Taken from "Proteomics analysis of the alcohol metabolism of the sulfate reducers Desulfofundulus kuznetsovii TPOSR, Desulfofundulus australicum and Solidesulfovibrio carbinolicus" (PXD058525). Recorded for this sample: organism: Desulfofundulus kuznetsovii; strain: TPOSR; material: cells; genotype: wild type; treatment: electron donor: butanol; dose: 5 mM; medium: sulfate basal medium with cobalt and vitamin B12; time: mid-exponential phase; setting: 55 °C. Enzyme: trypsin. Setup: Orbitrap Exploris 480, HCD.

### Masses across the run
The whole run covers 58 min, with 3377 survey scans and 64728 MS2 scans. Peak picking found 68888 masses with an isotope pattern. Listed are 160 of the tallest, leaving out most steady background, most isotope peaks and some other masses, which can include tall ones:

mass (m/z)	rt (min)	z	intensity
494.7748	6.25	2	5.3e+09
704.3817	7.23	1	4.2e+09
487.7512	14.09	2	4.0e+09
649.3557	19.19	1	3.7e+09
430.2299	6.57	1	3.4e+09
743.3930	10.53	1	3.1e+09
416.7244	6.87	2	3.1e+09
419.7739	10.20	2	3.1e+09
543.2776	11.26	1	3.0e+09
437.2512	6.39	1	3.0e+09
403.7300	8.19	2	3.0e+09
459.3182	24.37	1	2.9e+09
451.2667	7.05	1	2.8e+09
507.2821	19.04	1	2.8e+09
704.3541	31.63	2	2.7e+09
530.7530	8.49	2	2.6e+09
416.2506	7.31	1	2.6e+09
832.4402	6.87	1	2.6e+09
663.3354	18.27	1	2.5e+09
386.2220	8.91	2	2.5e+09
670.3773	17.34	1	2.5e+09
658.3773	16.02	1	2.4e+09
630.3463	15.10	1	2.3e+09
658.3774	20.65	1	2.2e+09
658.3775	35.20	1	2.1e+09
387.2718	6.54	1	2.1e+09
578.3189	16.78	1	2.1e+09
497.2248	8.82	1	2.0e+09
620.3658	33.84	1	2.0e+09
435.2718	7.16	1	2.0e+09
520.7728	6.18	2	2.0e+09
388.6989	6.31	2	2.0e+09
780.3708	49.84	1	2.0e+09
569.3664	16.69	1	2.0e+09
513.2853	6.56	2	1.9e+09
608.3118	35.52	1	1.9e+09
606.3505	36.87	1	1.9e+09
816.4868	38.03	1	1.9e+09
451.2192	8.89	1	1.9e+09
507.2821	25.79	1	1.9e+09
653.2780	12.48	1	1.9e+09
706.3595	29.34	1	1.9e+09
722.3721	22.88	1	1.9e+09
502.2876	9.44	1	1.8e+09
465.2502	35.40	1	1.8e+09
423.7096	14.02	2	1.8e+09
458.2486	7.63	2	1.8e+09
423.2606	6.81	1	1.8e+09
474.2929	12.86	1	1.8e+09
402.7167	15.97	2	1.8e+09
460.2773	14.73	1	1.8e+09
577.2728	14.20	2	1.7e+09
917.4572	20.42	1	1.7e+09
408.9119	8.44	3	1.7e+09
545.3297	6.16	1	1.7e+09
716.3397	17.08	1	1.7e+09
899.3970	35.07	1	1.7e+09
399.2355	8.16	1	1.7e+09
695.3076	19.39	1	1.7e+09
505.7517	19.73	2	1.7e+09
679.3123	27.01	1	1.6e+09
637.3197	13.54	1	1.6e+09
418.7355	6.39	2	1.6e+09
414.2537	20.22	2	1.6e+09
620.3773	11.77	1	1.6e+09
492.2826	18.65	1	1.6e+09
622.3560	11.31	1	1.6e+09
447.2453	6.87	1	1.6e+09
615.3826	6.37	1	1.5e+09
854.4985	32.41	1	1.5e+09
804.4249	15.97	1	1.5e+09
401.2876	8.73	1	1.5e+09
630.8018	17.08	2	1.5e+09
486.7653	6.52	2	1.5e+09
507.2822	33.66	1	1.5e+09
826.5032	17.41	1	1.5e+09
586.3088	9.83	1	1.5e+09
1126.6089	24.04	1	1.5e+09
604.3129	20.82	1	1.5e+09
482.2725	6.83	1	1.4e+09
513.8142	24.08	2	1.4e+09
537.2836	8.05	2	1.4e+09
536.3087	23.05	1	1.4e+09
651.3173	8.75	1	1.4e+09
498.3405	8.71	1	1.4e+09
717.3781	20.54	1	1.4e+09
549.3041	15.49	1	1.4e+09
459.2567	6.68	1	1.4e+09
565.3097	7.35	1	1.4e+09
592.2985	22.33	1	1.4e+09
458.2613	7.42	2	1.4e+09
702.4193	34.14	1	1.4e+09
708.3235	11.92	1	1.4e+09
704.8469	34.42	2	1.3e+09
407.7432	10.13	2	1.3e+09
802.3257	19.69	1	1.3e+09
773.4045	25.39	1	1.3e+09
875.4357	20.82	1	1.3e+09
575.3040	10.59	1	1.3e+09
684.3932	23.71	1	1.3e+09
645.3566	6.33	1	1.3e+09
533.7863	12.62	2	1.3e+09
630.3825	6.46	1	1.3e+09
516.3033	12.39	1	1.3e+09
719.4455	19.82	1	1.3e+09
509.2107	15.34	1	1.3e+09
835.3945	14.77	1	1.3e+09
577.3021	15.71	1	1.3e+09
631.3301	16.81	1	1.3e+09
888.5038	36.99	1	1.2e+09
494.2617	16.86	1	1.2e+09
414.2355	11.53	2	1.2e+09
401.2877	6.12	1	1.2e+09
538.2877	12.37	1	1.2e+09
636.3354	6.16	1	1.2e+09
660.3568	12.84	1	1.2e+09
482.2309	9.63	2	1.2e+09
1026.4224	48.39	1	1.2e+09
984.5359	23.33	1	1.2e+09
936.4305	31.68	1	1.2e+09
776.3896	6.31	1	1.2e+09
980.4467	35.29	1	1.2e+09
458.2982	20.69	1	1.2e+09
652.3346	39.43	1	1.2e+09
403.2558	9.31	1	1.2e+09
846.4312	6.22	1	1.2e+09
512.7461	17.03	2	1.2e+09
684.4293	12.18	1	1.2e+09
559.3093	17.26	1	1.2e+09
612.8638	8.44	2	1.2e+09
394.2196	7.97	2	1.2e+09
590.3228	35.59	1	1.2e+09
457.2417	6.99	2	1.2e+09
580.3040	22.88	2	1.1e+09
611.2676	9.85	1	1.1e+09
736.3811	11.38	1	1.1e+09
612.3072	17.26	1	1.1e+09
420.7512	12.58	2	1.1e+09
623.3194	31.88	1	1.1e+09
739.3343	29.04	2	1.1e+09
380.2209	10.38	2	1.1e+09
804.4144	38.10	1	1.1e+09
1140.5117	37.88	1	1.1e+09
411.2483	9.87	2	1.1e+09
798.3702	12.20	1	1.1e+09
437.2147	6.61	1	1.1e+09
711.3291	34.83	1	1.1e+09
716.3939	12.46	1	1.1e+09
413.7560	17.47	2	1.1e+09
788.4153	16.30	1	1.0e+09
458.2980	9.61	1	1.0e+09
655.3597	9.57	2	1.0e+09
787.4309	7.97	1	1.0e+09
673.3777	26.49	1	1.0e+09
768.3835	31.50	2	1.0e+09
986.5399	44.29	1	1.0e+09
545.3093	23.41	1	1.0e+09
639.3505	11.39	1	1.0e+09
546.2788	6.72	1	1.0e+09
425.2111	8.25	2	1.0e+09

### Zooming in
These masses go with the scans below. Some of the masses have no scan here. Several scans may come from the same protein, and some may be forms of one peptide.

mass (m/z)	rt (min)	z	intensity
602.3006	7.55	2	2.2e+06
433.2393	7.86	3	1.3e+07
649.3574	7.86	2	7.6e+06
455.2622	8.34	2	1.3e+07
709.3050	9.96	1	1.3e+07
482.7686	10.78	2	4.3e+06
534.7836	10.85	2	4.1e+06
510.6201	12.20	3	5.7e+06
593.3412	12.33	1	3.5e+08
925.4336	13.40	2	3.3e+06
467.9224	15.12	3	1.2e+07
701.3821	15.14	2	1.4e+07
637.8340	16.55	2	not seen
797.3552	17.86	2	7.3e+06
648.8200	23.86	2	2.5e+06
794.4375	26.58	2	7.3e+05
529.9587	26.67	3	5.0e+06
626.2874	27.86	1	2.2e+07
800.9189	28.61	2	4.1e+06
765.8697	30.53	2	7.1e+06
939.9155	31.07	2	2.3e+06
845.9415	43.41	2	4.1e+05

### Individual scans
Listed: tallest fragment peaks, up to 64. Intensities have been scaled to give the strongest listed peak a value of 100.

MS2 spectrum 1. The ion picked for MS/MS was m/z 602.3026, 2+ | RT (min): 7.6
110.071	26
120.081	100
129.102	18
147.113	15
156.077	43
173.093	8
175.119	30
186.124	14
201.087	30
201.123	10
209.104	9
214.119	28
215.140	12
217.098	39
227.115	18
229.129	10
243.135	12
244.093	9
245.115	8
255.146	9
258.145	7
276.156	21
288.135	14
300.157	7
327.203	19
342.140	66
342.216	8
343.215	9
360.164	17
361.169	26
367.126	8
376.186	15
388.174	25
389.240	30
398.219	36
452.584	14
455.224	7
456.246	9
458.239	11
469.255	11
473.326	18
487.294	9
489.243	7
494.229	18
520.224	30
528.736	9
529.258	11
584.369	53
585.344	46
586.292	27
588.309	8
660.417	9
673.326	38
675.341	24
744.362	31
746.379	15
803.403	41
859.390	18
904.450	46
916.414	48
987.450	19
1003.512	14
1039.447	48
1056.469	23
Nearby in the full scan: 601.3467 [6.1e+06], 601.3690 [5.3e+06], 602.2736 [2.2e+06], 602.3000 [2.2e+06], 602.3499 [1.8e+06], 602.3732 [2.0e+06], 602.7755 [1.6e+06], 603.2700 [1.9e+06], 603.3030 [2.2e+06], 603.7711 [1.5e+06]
Marked peaks:
* 175.119 = y1
* 489.243 = y4
* 588.309 = y5
* 675.341 = y6
* 746.379 = y7
* 803.403 = y8
* 904.450 = y9
* 1003.512 = y10
* 201.087 = b2
* 300.157 = b3
* 529.258 = b6
* 229.129 = y2-17
* 173.093 = a2
Ranking:
  AEVTGASVENAR | 99%
From: TRAP transporter solute receptor, TAXI family (SAMN02745218_00589, A0A1M4UWW6, Desulfofundulus australicus)

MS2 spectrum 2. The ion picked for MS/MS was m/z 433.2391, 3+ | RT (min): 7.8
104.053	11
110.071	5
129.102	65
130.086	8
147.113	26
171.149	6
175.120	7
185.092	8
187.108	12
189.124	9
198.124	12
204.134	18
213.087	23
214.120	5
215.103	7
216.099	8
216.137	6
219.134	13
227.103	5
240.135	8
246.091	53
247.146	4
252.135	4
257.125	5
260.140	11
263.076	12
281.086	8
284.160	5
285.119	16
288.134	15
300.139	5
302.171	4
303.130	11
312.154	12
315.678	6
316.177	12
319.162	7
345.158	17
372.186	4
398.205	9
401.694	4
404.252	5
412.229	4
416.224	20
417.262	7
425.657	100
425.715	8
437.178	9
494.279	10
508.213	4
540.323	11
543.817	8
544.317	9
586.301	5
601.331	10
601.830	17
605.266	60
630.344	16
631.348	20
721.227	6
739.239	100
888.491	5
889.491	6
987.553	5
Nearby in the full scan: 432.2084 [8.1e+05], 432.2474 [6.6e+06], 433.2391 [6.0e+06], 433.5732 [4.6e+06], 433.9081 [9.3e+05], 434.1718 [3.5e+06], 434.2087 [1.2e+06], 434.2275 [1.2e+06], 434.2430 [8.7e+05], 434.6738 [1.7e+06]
Marked peaks:
* 147.113 = y1
* 404.252 = y4
* 630.344 = y6
* 315.678 = y6^2+
* 213.087 = b2
* 312.154 = b3
* 129.102 = y1-18
* 130.086 = y1-17
* 185.092 = a2
* 284.160 = a3
Ranking:
  PDVVEKPEVGTK | 90%
From: Uncharacterized protein (SAMN02745219_00928, A0A1M6DIP3, Desulfofundulus thermosubterraneus)

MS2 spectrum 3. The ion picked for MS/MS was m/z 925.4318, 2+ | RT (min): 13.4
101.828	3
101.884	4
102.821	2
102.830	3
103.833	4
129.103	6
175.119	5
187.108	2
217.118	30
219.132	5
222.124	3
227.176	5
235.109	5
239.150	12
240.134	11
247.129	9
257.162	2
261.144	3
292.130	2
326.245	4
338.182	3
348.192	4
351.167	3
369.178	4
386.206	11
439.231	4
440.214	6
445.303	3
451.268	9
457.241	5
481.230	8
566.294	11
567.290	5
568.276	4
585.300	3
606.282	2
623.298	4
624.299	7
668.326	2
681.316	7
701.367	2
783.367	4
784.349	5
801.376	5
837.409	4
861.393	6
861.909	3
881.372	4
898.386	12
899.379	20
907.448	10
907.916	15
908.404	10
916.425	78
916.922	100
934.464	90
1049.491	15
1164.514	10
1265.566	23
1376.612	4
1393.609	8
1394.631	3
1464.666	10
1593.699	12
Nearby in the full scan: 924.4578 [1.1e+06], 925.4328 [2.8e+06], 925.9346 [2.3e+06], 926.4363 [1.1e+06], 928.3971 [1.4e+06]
Marked peaks:
* 175.119 = y1
* 338.182 = y2
* 451.268 = y3
* 566.294 = y4
* 681.316 = y5
* 837.409 = y7
* 934.464 = y8
* 1049.491 = y9
* 1164.514 = y10
* 1265.566 = y11
* 1393.609 = y12
* 1464.666 = y13
* 1593.699 = y14
* 861.393 = y15^2+
* 257.162 = b2
* 386.206 = b3
* 457.241 = b4
* 585.300 = b5
* 801.376 = b7
* 1376.612 = y12-17
* 239.150 = b2-18
* 240.134 = b2-17
* 369.178 = b3-17
* 439.231 = b4-18
* 440.214 = b4-17
* 567.290 = b5-18
* 568.276 = b5-17
* 668.326 = b6-18
* 783.367 = b7-18
* 784.349 = b7-17
* 898.386 = b8-18
* 899.379 = b8-17
* 916.425 = precursor-18^2+
* 916.922 = precursor-17^2+
Ranking:
  QKEAQTDDPGVDDIYR | 99%
From: Lon protease (lon, A0A1M6FKV4, Desulfofundulus thermosubterraneus)

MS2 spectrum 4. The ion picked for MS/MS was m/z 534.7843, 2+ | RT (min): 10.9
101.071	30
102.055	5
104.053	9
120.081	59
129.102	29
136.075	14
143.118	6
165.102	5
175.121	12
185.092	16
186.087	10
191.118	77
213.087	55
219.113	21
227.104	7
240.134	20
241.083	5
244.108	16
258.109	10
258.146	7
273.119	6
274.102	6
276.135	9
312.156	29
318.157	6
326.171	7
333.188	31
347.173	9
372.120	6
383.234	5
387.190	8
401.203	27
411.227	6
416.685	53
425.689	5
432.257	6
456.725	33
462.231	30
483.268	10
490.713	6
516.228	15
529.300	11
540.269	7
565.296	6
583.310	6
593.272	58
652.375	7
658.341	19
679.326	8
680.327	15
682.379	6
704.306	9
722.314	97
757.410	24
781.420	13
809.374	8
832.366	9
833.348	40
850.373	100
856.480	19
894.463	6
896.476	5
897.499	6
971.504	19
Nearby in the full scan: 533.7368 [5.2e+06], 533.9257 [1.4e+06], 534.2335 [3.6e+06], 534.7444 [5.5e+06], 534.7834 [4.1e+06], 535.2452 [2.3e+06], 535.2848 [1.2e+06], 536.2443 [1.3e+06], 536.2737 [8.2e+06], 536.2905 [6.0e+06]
Against scan 2, this peptide measures about 229.14 Da lighter. Shared peaks include scan 2's b2 and b3. Moved by the same mass: scan 2's y6 to 401.203 (y4 here).
Marked peaks:
* 401.203 = y4
* 529.300 = y5
* 658.341 = y6
* 757.410 = y7
* 856.480 = y8
* 971.504 = y9
* 213.087 = b2
* 312.156 = b3
* 411.227 = b4
* 540.269 = b5
* 894.463 = b8
* 326.171 = b6-17^2+
* 185.092 = a2
* 102.055 = imm E
Ranking:
  PDVVEKPEVG | 99%
From: Uncharacterized protein (SAMN02745219_00928, A0A1M6DIP3, Desulfofundulus thermosubterraneus)

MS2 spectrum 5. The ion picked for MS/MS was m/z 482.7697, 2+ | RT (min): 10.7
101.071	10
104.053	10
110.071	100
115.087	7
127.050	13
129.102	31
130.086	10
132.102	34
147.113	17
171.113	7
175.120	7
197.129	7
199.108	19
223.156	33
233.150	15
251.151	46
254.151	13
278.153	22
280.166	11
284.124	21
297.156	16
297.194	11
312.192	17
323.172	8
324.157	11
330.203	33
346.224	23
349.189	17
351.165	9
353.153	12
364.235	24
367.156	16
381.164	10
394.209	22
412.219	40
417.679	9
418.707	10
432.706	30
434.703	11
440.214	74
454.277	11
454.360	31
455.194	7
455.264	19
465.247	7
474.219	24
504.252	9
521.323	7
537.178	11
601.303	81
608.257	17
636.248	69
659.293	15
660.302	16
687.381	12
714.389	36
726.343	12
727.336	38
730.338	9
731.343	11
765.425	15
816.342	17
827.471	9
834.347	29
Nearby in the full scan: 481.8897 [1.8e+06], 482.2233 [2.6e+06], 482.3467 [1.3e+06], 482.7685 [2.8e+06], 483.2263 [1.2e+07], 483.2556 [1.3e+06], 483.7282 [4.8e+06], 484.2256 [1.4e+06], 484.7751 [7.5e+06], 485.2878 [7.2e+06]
Marked peaks:
* 147.113 = y1
* 278.153 = y2
* 504.252 = y4
* 601.303 = y5
* 714.389 = y6
* 827.471 = y7
* 251.151 = b2
* 364.235 = b3
* 687.381 = b6
* 129.102 = y1-18
* 130.086 = y1-17
* 346.224 = b3-18
* 223.156 = a2
* 324.157 = int(PPE)
* 455.194 = int(PPEM)
* 104.053 = imm M
* 110.071 = imm H
Ranking:
  HLIPPEMK | 99%
From: TRAP transporter solute receptor, TAXI family (SAMN02745218_00589, A0A1M4UWW6, Desulfofundulus australicus)

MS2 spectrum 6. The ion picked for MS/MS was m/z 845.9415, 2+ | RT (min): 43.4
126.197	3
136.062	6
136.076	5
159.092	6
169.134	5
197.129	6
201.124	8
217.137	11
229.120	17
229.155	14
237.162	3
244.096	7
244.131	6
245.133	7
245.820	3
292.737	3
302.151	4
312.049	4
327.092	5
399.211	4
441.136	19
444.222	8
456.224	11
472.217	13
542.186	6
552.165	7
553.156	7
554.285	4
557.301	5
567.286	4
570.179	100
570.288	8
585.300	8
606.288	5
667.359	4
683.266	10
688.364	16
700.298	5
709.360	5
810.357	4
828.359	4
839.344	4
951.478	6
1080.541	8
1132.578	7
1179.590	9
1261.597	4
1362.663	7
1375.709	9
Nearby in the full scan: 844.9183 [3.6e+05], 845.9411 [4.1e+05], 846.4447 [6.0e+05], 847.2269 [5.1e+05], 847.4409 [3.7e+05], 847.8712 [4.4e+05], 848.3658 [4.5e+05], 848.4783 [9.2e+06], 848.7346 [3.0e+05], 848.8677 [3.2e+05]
Marked peaks:
* 567.286 = y5
* 709.360 = y7
* 951.478 = y9
* 1080.541 = y10
* 1179.590 = y11
* 1375.709 = y13
* 688.364 = y13^2+
* 245.133 = b2
* 217.137 = a2
* 136.076 = imm Y
Ranking:
  MIAPVVEEIAAEYAGK | 90%
From: Thioredoxin (SAMN02745219_02295, A0A1M6IDZ2, Desulfofundulus thermosubterraneus)

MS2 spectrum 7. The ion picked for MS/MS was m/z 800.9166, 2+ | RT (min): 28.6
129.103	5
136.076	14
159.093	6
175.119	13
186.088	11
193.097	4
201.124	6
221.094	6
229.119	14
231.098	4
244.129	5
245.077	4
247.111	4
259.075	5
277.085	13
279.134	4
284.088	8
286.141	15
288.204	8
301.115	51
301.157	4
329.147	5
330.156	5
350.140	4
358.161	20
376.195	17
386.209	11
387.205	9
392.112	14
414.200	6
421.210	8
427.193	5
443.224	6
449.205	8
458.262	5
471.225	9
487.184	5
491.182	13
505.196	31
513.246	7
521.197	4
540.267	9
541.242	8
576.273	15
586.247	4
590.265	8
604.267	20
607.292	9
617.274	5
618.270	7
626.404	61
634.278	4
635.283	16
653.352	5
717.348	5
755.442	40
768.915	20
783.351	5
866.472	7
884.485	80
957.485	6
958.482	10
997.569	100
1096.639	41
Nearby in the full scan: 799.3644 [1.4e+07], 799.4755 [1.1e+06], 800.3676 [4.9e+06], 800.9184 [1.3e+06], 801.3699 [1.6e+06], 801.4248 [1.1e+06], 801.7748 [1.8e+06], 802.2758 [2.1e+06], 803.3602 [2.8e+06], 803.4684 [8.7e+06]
Marked peaks:
* 175.119 = y1
* 288.204 = y2
* 626.404 = y5
* 755.442 = y6
* 884.485 = y7
* 997.569 = y8
* 1096.639 = y9
* 229.119 = b2
* 358.161 = b3
* 505.196 = b4
* 604.267 = b5
* 717.348 = b6
* 866.472 = y7-18
* 487.184 = b4-18
* 540.267 = b5-64
* 653.352 = b6-64
* 201.124 = a2
* 576.273 = a5
* 768.915 = precursor-64^2+
* 245.077 = int(DE)
* 247.111 = int(M(+15.99)V)
* 259.075 = int(EM(+15.99)-18)
* 277.085 = int(EM(+15.99))
* 392.112 = int(DEM(+15.99))
* 491.182 = int(DEM(+15.99)V)
Ranking:
  LDEM(+15.99)VLEEPQLIR | 99%
From: Stage IV sporulation protein A (SAMN02745219_02031, A0A1M6HIP2, Desulfofundulus thermosubterraneus)

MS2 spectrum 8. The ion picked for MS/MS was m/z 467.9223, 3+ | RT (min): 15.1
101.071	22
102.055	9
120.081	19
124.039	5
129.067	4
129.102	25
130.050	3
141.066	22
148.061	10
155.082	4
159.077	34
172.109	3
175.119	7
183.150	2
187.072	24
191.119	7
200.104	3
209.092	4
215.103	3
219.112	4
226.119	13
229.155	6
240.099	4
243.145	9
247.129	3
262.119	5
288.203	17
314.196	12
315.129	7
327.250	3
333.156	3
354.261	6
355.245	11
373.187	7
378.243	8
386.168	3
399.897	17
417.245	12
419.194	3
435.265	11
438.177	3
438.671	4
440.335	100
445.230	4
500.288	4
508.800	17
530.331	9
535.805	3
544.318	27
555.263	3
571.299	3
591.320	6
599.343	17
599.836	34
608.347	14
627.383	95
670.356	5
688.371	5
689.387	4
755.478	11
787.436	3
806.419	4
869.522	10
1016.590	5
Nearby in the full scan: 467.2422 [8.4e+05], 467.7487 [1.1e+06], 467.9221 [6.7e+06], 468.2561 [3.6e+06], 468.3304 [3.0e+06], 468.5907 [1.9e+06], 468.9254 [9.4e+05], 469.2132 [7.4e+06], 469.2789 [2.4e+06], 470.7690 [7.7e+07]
Marked peaks:
* 175.119 = y1
* 288.203 = y2
* 417.245 = y3
* 530.331 = y4
* 627.383 = y5
* 314.196 = y5^2+
* 755.478 = y6
* 378.243 = y6^2+
* 869.522 = y7
* 435.265 = y7^2+
* 1016.590 = y8
* 508.800 = y8^2+
* 544.318 = y9^2+
* 608.347 = y10^2+
* 187.072 = b2
* 315.129 = b3
* 386.168 = b4
* 500.288 = y8-17^2+
* 535.805 = y9-17^2+
* 599.343 = y10-18^2+
* 599.836 = y10-17^2+
* 159.077 = a2
* 172.109 = int(QA-28)
* 191.119 = int(AF-28)
* 200.104 = int(QA)
* 219.112 = int(AF)
* 243.145 = int(NK)
* 262.119 = int(FN)
* 333.156 = int(AFN)
* 101.071 = imm Q
* 102.055 = imm E
* 120.081 = imm F
Ranking:
  GEQAFNKPIELR | 99%
From: TRAP transporter solute receptor, TAXI family (SAMN02745218_00589, A0A1M4UWW6, Desulfofundulus australicus)

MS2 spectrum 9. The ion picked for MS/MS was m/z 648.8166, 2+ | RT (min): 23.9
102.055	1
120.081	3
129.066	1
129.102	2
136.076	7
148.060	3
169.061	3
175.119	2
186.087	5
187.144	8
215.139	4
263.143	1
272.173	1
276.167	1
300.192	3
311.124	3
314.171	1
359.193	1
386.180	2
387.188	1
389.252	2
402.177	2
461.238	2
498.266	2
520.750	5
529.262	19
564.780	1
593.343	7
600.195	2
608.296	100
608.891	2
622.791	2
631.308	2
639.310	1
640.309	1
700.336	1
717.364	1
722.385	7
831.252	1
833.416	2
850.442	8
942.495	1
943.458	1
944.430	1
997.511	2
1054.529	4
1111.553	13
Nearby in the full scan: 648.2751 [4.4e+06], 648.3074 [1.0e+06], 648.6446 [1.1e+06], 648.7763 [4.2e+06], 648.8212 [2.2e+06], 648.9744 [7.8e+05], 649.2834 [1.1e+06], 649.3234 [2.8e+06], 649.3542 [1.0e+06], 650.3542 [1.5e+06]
Marked peaks:
* 175.119 = y1
* 276.167 = y2
* 389.252 = y3
* 593.343 = y5
* 722.385 = y6
* 850.442 = y7
* 997.511 = y8
* 1054.529 = y9
* 1111.553 = y10
* 186.087 = b2
* 833.416 = y7-17
* 169.061 = b2-17
* 640.309 = precursor-17^2+
* 102.055 = imm E
* 120.081 = imm F
Ranking:
  GQGGFQEGFLTR | 90%
From: Uncharacterized protein (SAMN02745219_03440, A0A1M6MHQ3, Desulfofundulus thermosubterraneus)

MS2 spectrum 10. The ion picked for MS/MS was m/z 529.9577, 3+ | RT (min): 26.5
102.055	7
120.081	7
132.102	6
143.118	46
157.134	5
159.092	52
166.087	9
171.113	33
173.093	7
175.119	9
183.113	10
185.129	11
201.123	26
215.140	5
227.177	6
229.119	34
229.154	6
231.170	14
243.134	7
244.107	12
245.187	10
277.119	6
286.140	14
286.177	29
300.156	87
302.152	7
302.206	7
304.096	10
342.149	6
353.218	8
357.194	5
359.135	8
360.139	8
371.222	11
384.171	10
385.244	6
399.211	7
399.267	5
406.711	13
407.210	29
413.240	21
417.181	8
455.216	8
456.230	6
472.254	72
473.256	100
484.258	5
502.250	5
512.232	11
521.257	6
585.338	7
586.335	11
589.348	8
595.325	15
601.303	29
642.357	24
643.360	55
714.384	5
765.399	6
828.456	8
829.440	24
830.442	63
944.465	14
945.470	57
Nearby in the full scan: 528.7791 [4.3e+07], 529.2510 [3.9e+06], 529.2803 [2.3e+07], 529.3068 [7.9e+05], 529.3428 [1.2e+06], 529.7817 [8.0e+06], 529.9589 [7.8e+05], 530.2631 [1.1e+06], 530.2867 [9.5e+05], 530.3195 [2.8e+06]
Marked peaks:
* 601.303 = y5
* 714.384 = y6
* 595.325 = y10^2+
* 473.256 = y12^3+
* 171.113 = b2
* 300.156 = b3
* 143.118 = a2
* 102.055 = imm E
Ranking:
  GLEVPQHLIPPEMK | 45%
  none of these | 55%
From: TRAP transporter solute receptor, TAXI family (SAMN02745218_00589, A0A1M4UWW6, Desulfofundulus australicus), if the peptide is right

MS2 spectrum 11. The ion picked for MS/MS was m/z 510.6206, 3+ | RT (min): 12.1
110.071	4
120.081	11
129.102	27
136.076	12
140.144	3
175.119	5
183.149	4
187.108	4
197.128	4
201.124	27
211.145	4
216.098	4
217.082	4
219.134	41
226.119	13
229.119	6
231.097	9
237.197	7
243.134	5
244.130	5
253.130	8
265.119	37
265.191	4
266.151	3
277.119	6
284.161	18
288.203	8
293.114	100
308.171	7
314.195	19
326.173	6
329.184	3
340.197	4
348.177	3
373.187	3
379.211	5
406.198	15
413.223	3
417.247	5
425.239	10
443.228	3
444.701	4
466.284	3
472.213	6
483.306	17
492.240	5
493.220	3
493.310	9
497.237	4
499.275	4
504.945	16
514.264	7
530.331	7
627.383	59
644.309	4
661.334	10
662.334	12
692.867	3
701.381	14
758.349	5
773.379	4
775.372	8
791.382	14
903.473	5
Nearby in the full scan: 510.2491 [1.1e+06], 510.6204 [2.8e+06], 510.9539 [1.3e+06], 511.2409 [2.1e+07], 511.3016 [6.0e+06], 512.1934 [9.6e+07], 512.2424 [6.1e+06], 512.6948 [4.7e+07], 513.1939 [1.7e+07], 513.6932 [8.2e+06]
Compared with scan 8, the neutral mass is about 128.09 Da heavier. The peaks in common include that scan's y1, y2, y3, y4, y5 and y5^2+. Moved by the same mass: that scan's b3 to 443.228 (b4 here), b4 to 514.264 (b5 here).
Marked peaks:
* 175.119 = y1
* 288.203 = y2
* 417.247 = y3
* 530.331 = y4
* 627.383 = y5
* 314.195 = y5^2+
* 701.381 = y12^2+
* 443.228 = b4
* 514.264 = b5
* 661.334 = b6
* 775.372 = b7
* 903.473 = b8
* 692.867 = y12-17^2+
* 497.237 = b5-17
* 644.309 = b6-17
* 758.349 = b7-17
* 504.945 = precursor-17^3+
* 340.197 = int(NKP)
* 120.081 = imm F
Ranking:
  KGEQAFNKPIELR | 99%
From: TRAP transporter solute receptor, TAXI family (SAMN02745218_00589, A0A1M4UWW6, Desulfofundulus australicus)

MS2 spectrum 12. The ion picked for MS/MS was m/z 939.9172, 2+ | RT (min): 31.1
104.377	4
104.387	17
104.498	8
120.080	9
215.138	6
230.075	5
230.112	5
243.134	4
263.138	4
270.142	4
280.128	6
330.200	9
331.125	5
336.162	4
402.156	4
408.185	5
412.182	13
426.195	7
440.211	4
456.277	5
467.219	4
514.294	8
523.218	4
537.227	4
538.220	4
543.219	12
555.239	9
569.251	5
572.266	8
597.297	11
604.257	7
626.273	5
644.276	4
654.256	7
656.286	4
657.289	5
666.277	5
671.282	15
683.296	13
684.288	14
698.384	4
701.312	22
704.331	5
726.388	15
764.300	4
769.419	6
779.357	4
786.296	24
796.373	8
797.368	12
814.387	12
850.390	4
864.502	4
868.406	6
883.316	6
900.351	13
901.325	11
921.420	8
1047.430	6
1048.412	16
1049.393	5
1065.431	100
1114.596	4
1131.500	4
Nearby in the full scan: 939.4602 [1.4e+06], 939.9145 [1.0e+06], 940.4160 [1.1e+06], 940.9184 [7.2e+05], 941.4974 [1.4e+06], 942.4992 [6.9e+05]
Marked peaks:
* 280.128 = y2
* 523.218 = y4
* 654.256 = y5
* 1065.431 = y9
* 243.134 = b2
* 701.312 = b7
* 814.387 = b8
* 764.300 = y6-18
* 1047.430 = y9-18
* 1048.412 = y9-17
* 426.195 = b4-18
* 555.239 = b5-18
* 626.273 = b6-18
* 683.296 = b7-18
* 684.288 = b7-17
* 797.368 = b8-17
* 215.138 = a2
* 230.075 = int(DN)
* 331.125 = int(NSE)
* 412.182 = int(PGEQ)
* 671.282 = int(PGEQMQ)
* 120.080 = imm F
Ranking:
  EINSEAGLPGEQMQDNF | 90%
From: Uncharacterized protein (SAMN02745219_03440, A0A1M6MHQ3, Desulfofundulus thermosubterraneus)

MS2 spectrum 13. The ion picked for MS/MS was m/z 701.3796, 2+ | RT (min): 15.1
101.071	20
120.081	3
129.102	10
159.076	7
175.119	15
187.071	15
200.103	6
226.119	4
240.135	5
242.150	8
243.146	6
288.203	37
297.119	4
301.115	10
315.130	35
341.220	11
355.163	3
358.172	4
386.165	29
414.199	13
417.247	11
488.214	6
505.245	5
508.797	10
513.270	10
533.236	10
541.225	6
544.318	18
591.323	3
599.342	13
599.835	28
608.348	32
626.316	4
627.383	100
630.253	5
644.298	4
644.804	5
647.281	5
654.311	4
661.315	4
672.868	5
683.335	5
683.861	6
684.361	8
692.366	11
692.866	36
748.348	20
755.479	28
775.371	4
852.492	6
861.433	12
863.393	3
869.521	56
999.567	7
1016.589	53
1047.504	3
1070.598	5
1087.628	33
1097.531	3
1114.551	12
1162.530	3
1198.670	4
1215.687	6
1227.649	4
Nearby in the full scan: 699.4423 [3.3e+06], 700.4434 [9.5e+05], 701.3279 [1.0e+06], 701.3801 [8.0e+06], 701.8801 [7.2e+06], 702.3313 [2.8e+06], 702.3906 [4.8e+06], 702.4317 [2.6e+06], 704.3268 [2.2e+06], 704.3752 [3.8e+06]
The same neutral mass as scan 8, in a different charge state and at about the same time. Shared peaks include that scan's y3, y5, y6, y7, y8, y8^2+, y9^2+ and y10^2+.
Marked peaks:
* 175.119 = y1
* 288.203 = y2
* 417.247 = y3
* 627.383 = y5
* 755.479 = y6
* 869.521 = y7
* 1016.589 = y8
* 508.797 = y8^2+
* 1087.628 = y9
* 544.318 = y9^2+
* 1215.687 = y10
* 608.348 = y10^2+
* 672.868 = y11^2+
* 187.071 = b2
* 315.130 = b3
* 386.165 = b4
* 533.236 = b5
* 647.281 = b6
* 775.371 = b7
* 1114.551 = b10
* 1227.649 = b11
* 852.492 = y7-17
* 999.567 = y8-17
* 1070.598 = y9-17
* 1198.670 = y10-17
* 599.342 = y10-18^2+
* 599.835 = y10-17^2+
* 297.119 = b3-18
* 630.253 = b6-17
* 1097.531 = b10-17
* 159.076 = a2
* 358.172 = a4
* 505.245 = a5
* 692.866 = precursor-17^2+
* 200.103 = int(QA)
* 243.146 = int(NK)
* 101.071 = imm Q
* 120.081 = imm F
Ranking:
  GEQAFNKPIELR | 99%
From: TRAP transporter solute receptor, TAXI family (SAMN02745218_00589, A0A1M4UWW6, Desulfofundulus australicus)

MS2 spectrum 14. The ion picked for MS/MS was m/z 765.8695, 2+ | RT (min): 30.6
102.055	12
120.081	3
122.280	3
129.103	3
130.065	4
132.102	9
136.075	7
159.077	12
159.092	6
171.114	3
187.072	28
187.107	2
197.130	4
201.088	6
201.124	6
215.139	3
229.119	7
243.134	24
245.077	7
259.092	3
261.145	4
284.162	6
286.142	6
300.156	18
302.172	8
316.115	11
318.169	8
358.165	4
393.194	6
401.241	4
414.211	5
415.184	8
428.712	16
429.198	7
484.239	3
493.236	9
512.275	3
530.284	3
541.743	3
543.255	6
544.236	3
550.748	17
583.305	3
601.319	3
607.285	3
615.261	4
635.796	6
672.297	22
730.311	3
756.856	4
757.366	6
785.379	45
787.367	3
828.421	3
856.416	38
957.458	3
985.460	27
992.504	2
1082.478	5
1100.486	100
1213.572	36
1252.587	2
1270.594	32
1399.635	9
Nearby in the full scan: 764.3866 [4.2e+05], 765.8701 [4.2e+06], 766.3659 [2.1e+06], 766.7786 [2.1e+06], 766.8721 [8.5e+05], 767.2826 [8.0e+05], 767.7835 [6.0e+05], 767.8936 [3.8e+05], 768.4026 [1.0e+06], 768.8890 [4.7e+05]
Marked peaks:
* 132.102 = y1
* 261.145 = y2
* 318.169 = y3
* 414.211 = b3
* 543.255 = b4
* 672.297 = b5
* 785.379 = b6
* 393.194 = b6^2+
* 856.416 = b7
* 428.712 = b7^2+
* 985.460 = b8
* 493.236 = b8^2+
* 1100.486 = b9
* 550.748 = b9^2+
* 1213.572 = b10
* 607.285 = b10^2+
* 1270.594 = b11
* 635.796 = b11^2+
* 1399.635 = b12
* 243.134 = y2-18
* 300.156 = y3-18
* 1082.478 = b9-18
* 541.743 = b9-18^2+
* 1252.587 = b11-18
* 828.421 = a7
* 159.077 = int(GE-28)
* 171.114 = int(LG)
* 187.072 = int(GE)
* 201.088 = int(AE)
* 201.124 = int(DL-28)
* 229.119 = int(DL)
* 245.077 = int(ED)
* 259.092 = int(EE)
* 286.142 = int(DLG)
* 316.115 = int(AED)
* 415.184 = int(EDLG)
* 429.198 = int(LAED)
* 102.055 = imm E
Ranking:
  REQEELAEDLGEL | 99%
From: Uncharacterized protein (SAMN02745219_03440, A0A1M6MHQ3, Desulfofundulus thermosubterraneus)

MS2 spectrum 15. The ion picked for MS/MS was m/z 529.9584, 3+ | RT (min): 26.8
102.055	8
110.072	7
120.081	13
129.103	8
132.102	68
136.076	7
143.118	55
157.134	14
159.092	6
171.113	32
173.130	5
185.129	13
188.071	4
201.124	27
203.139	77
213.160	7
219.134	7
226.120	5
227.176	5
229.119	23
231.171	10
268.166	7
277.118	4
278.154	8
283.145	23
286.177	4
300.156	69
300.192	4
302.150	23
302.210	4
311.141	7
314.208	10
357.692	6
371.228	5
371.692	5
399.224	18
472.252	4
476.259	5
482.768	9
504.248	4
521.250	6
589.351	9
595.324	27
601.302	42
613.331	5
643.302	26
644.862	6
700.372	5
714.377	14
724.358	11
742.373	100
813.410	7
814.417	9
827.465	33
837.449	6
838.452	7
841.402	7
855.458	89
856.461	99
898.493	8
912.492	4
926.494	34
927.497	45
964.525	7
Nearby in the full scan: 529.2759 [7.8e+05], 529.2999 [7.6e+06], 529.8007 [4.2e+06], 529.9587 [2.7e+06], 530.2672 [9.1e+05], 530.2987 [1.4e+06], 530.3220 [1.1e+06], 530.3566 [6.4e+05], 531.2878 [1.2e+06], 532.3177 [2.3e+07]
Compared with scan 5, this peptide measures about 623.33 Da heavier. The peaks in common include scan 5's y2, y4, y5, y6 and y7.
Marked peaks:
* 278.154 = y2
* 504.248 = y4
* 601.302 = y5
* 714.377 = y6
* 357.692 = y6^2+
* 827.465 = y7
* 964.525 = y8
* 482.768 = y8^2+
* 595.324 = y10^2+
* 644.862 = y11^2+
* 171.113 = b2
* 300.156 = b3
* 399.224 = b4
* 129.103 = y1-18
* 700.372 = y12-18^2+
* 856.461 = b8-18
* 143.118 = a2
* 371.228 = a4
* 476.259 = int(PQHL)
* 102.055 = imm E
* 110.072 = imm H
Ranking:
  GLEVPQHLIPPEMK | 99%
From: TRAP transporter solute receptor, TAXI family (SAMN02745218_00589, A0A1M4UWW6, Desulfofundulus australicus)

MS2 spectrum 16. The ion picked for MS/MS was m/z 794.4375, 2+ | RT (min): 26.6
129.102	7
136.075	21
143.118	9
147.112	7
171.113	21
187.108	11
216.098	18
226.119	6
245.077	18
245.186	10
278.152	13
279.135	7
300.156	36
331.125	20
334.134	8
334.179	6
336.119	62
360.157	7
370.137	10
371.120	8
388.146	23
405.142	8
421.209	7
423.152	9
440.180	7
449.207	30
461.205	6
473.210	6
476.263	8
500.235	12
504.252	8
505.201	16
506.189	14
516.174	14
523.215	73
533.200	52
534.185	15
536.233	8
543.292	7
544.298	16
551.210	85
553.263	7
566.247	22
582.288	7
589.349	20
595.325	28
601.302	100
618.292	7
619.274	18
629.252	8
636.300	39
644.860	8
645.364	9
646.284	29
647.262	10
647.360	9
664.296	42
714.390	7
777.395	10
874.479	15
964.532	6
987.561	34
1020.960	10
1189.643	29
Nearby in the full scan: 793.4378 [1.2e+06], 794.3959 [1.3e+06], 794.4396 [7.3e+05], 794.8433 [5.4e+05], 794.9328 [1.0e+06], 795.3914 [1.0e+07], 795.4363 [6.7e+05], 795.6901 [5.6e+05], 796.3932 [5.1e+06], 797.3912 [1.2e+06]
Same neutral mass as scan 15, in a different charge state and at about the same time. The peaks in common include that scan's b3, y2, y4, y5, y6, y8, y10^2+ and y11^2+.
Marked peaks:
* 147.112 = y1
* 278.152 = y2
* 504.252 = y4
* 601.302 = y5
* 714.390 = y6
* 964.532 = y8
* 1189.643 = y10
* 595.325 = y10^2+
* 644.860 = y11^2+
* 171.113 = b2
* 300.156 = b3
* 874.479 = b8
* 987.561 = b9
* 129.102 = y1-18
* 143.118 = a2
* 476.263 = int(PQHL)
* 589.349 = int(PQHLI)
* 645.364 = y11^2+ 13C
Ranking:
  GLEVPQHLIPPEMK | 99%
From: TRAP transporter solute receptor, TAXI family (SAMN02745218_00589, A0A1M4UWW6, Desulfofundulus australicus)

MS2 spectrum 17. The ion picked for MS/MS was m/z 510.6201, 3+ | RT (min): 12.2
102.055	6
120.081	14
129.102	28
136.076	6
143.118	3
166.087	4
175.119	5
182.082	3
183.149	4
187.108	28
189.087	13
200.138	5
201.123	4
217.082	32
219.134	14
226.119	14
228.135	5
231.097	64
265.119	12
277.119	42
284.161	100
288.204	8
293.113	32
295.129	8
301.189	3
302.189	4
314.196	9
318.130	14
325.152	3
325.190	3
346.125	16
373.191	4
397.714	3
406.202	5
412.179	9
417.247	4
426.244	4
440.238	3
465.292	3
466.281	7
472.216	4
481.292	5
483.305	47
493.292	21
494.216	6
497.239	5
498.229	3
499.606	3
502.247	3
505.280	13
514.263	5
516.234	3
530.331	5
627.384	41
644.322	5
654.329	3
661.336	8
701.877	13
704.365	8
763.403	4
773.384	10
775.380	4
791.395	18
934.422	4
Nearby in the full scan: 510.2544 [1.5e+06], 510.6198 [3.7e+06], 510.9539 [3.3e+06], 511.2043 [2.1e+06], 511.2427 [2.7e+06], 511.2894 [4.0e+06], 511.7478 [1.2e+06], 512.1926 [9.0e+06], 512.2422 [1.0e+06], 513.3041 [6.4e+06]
The same precursor as scan 11 and at about the same time. Shared peaks include that scan's b6, b7, y1, y2, y3, y4, y5 and y5^2+.
Marked peaks:
* 175.119 = y1
* 288.204 = y2
* 417.247 = y3
* 530.331 = y4
* 627.384 = y5
* 314.196 = y5^2+
* 514.263 = b5
* 661.336 = b6
* 775.380 = b7
* 497.239 = b5-17
* 102.055 = imm E
* 120.081 = imm F
Ranking:
  KGEQAFNKPIELR | 90%
From: TRAP transporter solute receptor, TAXI family (SAMN02745218_00589, A0A1M4UWW6, Desulfofundulus australicus)

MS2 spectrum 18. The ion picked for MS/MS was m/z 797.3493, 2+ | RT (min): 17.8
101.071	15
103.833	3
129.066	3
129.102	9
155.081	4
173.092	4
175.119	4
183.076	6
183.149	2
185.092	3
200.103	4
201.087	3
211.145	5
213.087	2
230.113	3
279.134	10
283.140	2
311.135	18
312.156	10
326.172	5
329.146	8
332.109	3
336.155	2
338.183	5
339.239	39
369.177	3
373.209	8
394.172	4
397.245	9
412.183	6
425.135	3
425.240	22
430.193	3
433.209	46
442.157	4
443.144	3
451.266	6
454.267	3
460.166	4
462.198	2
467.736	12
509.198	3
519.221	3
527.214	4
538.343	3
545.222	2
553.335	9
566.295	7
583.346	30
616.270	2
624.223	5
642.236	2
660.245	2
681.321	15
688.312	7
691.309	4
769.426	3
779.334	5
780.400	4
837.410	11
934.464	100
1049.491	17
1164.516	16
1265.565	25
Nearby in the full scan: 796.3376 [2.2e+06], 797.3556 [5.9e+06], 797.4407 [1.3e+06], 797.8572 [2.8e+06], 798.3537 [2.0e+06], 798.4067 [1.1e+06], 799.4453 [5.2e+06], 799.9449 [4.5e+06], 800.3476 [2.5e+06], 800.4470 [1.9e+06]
Relative to scan 3, this peptide measures about 256.16 Da lighter. The peaks in common include that scan's y3, y4, y5, y7, y8, y9, y10 and y11. Moved by the same mass: scan 3's b7 to 545.222 (b5 here).
Marked peaks:
* 175.119 = y1
* 338.183 = y2
* 451.266 = y3
* 566.295 = y4
* 681.321 = y5
* 837.410 = y7
* 934.464 = y8
* 467.736 = y8^2+
* 1049.491 = y9
* 1164.516 = y10
* 1265.565 = y11
* 201.087 = b2
* 329.146 = b3
* 430.193 = b4
* 545.222 = b5
* 660.245 = b6
* 688.312 = y12-18^2+
* 183.076 = b2-18
* 311.135 = b3-18
* 412.183 = b4-18
* 527.214 = b5-18
* 642.236 = b6-18
* 173.092 = a2
* 155.081 = int(PG)
* 185.092 = int(DP-28)
* 200.103 = int(AQ)
* 213.087 = int(DP)
* 230.113 = int(QT)
* 332.109 = int(TDD)
* 369.177 = int(DPGV)
* 460.166 = int(QTDD)
* 101.071 = imm Q
Ranking:
  EAQTDDPGVDDIYR | 90%
From: Lon protease (lon, A0A1M6FKV4, Desulfofundulus thermosubterraneus)

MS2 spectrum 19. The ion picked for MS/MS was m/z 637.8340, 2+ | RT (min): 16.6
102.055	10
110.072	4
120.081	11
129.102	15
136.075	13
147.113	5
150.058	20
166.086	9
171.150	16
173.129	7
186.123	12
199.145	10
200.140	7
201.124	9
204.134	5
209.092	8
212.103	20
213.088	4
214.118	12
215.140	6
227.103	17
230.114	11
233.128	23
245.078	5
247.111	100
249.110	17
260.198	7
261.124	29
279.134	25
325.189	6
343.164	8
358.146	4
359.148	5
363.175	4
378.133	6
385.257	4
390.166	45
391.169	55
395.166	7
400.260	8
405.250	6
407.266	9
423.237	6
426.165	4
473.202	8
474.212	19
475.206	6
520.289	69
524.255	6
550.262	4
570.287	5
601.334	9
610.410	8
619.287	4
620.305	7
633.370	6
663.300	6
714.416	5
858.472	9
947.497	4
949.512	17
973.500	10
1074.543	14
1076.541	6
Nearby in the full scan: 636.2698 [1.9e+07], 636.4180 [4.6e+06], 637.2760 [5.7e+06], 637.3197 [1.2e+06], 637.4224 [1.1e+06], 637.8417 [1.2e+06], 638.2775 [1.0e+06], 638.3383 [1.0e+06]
Marked peaks:
* 385.257 = y3
* 601.334 = y5
* 714.416 = y6
* 858.472 = y8
* 973.500 = y9
* 1074.543 = y10
* 201.124 = b2
* 173.129 = a2
Ranking:
  VTTDGSITDIPR | 90%
From: Stage IV sporulation protein A (SAMN02745219_02031, A0A1M6HIP2, Desulfofundulus thermosubterraneus)

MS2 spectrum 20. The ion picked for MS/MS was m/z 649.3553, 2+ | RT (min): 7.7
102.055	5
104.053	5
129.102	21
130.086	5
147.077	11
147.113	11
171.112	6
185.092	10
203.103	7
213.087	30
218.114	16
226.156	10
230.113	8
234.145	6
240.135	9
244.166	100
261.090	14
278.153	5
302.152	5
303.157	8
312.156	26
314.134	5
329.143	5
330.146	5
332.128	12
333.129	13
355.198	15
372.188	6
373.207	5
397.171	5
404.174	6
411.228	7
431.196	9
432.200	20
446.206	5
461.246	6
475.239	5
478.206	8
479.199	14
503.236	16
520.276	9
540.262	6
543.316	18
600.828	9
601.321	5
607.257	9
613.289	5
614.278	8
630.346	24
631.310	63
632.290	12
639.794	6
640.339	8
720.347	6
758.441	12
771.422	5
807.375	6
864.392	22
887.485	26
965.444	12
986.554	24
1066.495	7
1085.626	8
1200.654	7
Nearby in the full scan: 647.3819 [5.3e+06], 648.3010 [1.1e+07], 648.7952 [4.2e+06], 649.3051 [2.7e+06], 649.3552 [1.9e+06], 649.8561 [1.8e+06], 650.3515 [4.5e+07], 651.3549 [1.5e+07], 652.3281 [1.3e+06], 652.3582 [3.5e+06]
The same neutral mass as scan 2, at another charge and at about the same time. Shared peaks include that scan's b2, b3, y1 and y6.
Marked peaks:
* 147.113 = y1
* 630.346 = y6
* 758.441 = y7
* 887.485 = y8
* 986.554 = y9
* 1085.626 = y10
* 543.316 = y10^2+
* 1200.654 = y11
* 600.828 = y11^2+
* 213.087 = b2
* 312.156 = b3
* 411.228 = b4
* 540.262 = b5
* 129.102 = y1-18
* 130.086 = y1-17
* 185.092 = a2
* 355.198 = int(EKP)
* 102.055 = imm E
Ranking:
  PDVVEKPEVGTK | 99%
From: Uncharacterized protein (SAMN02745219_00928, A0A1M6DIP3, Desulfofundulus thermosubterraneus)

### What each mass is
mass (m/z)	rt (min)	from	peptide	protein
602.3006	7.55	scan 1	AEVTGASVENAR	TRAP transporter solute receptor, TAXI family (A0A1M4UWW6)
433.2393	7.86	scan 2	PDVVEKPEVGTK	Uncharacterized protein (A0A1M6DIP3)
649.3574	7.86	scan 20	PDVVEKPEVGTK	Uncharacterized protein (A0A1M6DIP3)
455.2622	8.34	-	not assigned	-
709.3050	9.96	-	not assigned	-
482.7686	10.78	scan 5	HLIPPEMK	TRAP transporter solute receptor, TAXI family (A0A1M4UWW6)
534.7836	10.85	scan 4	PDVVEKPEVG	Uncharacterized protein (A0A1M6DIP3)
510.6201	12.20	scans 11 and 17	KGEQAFNKPIELR	TRAP transporter solute receptor, TAXI family (A0A1M4UWW6)
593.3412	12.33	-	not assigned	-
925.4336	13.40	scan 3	QKEAQTDDPGVDDIYR	lon
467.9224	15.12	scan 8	GEQAFNKPIELR	TRAP transporter solute receptor, TAXI family (A0A1M4UWW6)
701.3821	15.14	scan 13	GEQAFNKPIELR	TRAP transporter solute receptor, TAXI family (A0A1M4UWW6)
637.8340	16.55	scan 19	VTTDGSITDIPR	Stage IV sporulation protein A (A0A1M6HIP2)
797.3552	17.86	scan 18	EAQTDDPGVDDIYR	lon
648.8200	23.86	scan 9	GQGGFQEGFLTR	Uncharacterized protein (A0A1M6MHQ3)
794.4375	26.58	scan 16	GLEVPQHLIPPEMK	TRAP transporter solute receptor, TAXI family (A0A1M4UWW6)
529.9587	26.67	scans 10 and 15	GLEVPQHLIPPEMK	TRAP transporter solute receptor, TAXI family (A0A1M4UWW6)
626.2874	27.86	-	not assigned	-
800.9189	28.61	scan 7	LDEM(+15.99)VLEEPQLIR	Stage IV sporulation protein A (A0A1M6HIP2)
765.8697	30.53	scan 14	REQEELAEDLGEL	Uncharacterized protein (A0A1M6MHQ3)
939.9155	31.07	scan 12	EINSEAGLPGEQMQDNF	Uncharacterized protein (A0A1M6MHQ3)
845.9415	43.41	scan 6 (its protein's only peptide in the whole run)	MIAPVVEEIAAEYAGK	Thioredoxin (A0A1M6IDZ2) (rests on one peptide)

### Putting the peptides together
- Scans 1, 5, 8, 11, 13, 15, 16 and 17: 5 peptides of TRAP transporter solute receptor, TAXI family (SAMN02745218_00589, A0A1M4UWW6, Desulfofundulus australicus). These scans cover residues 72-83, 105-117 and 323-336 of its 336 residues. Scan 10 may belong here too.
- Scans 2, 4 and 20: 2 peptides of Uncharacterized protein (SAMN02745219_00928, A0A1M6DIP3, Desulfofundulus thermosubterraneus). These scans cover residues 2-13 of its 55 residues.
- Scans 3 and 18: 2 peptides of Lon protease (lon, A0A1M6FKV4, Desulfofundulus thermosubterraneus). These scans cover residues 52-67 of its 811 residues.
- Scans 7 and 19: 2 peptides of Stage IV sporulation protein A (SAMN02745219_02031, A0A1M6HIP2, Desulfofundulus thermosubterraneus). These scans cover residues 151-162 and 372-384 of its 492 residues.
- Scans 9, 12 and 14: 3 peptides of Uncharacterized protein (SAMN02745219_03440, A0A1M6MHQ3, Desulfofundulus thermosubterraneus). These scans cover residues 53-65, 96-107 and 140-156 of its 280 residues.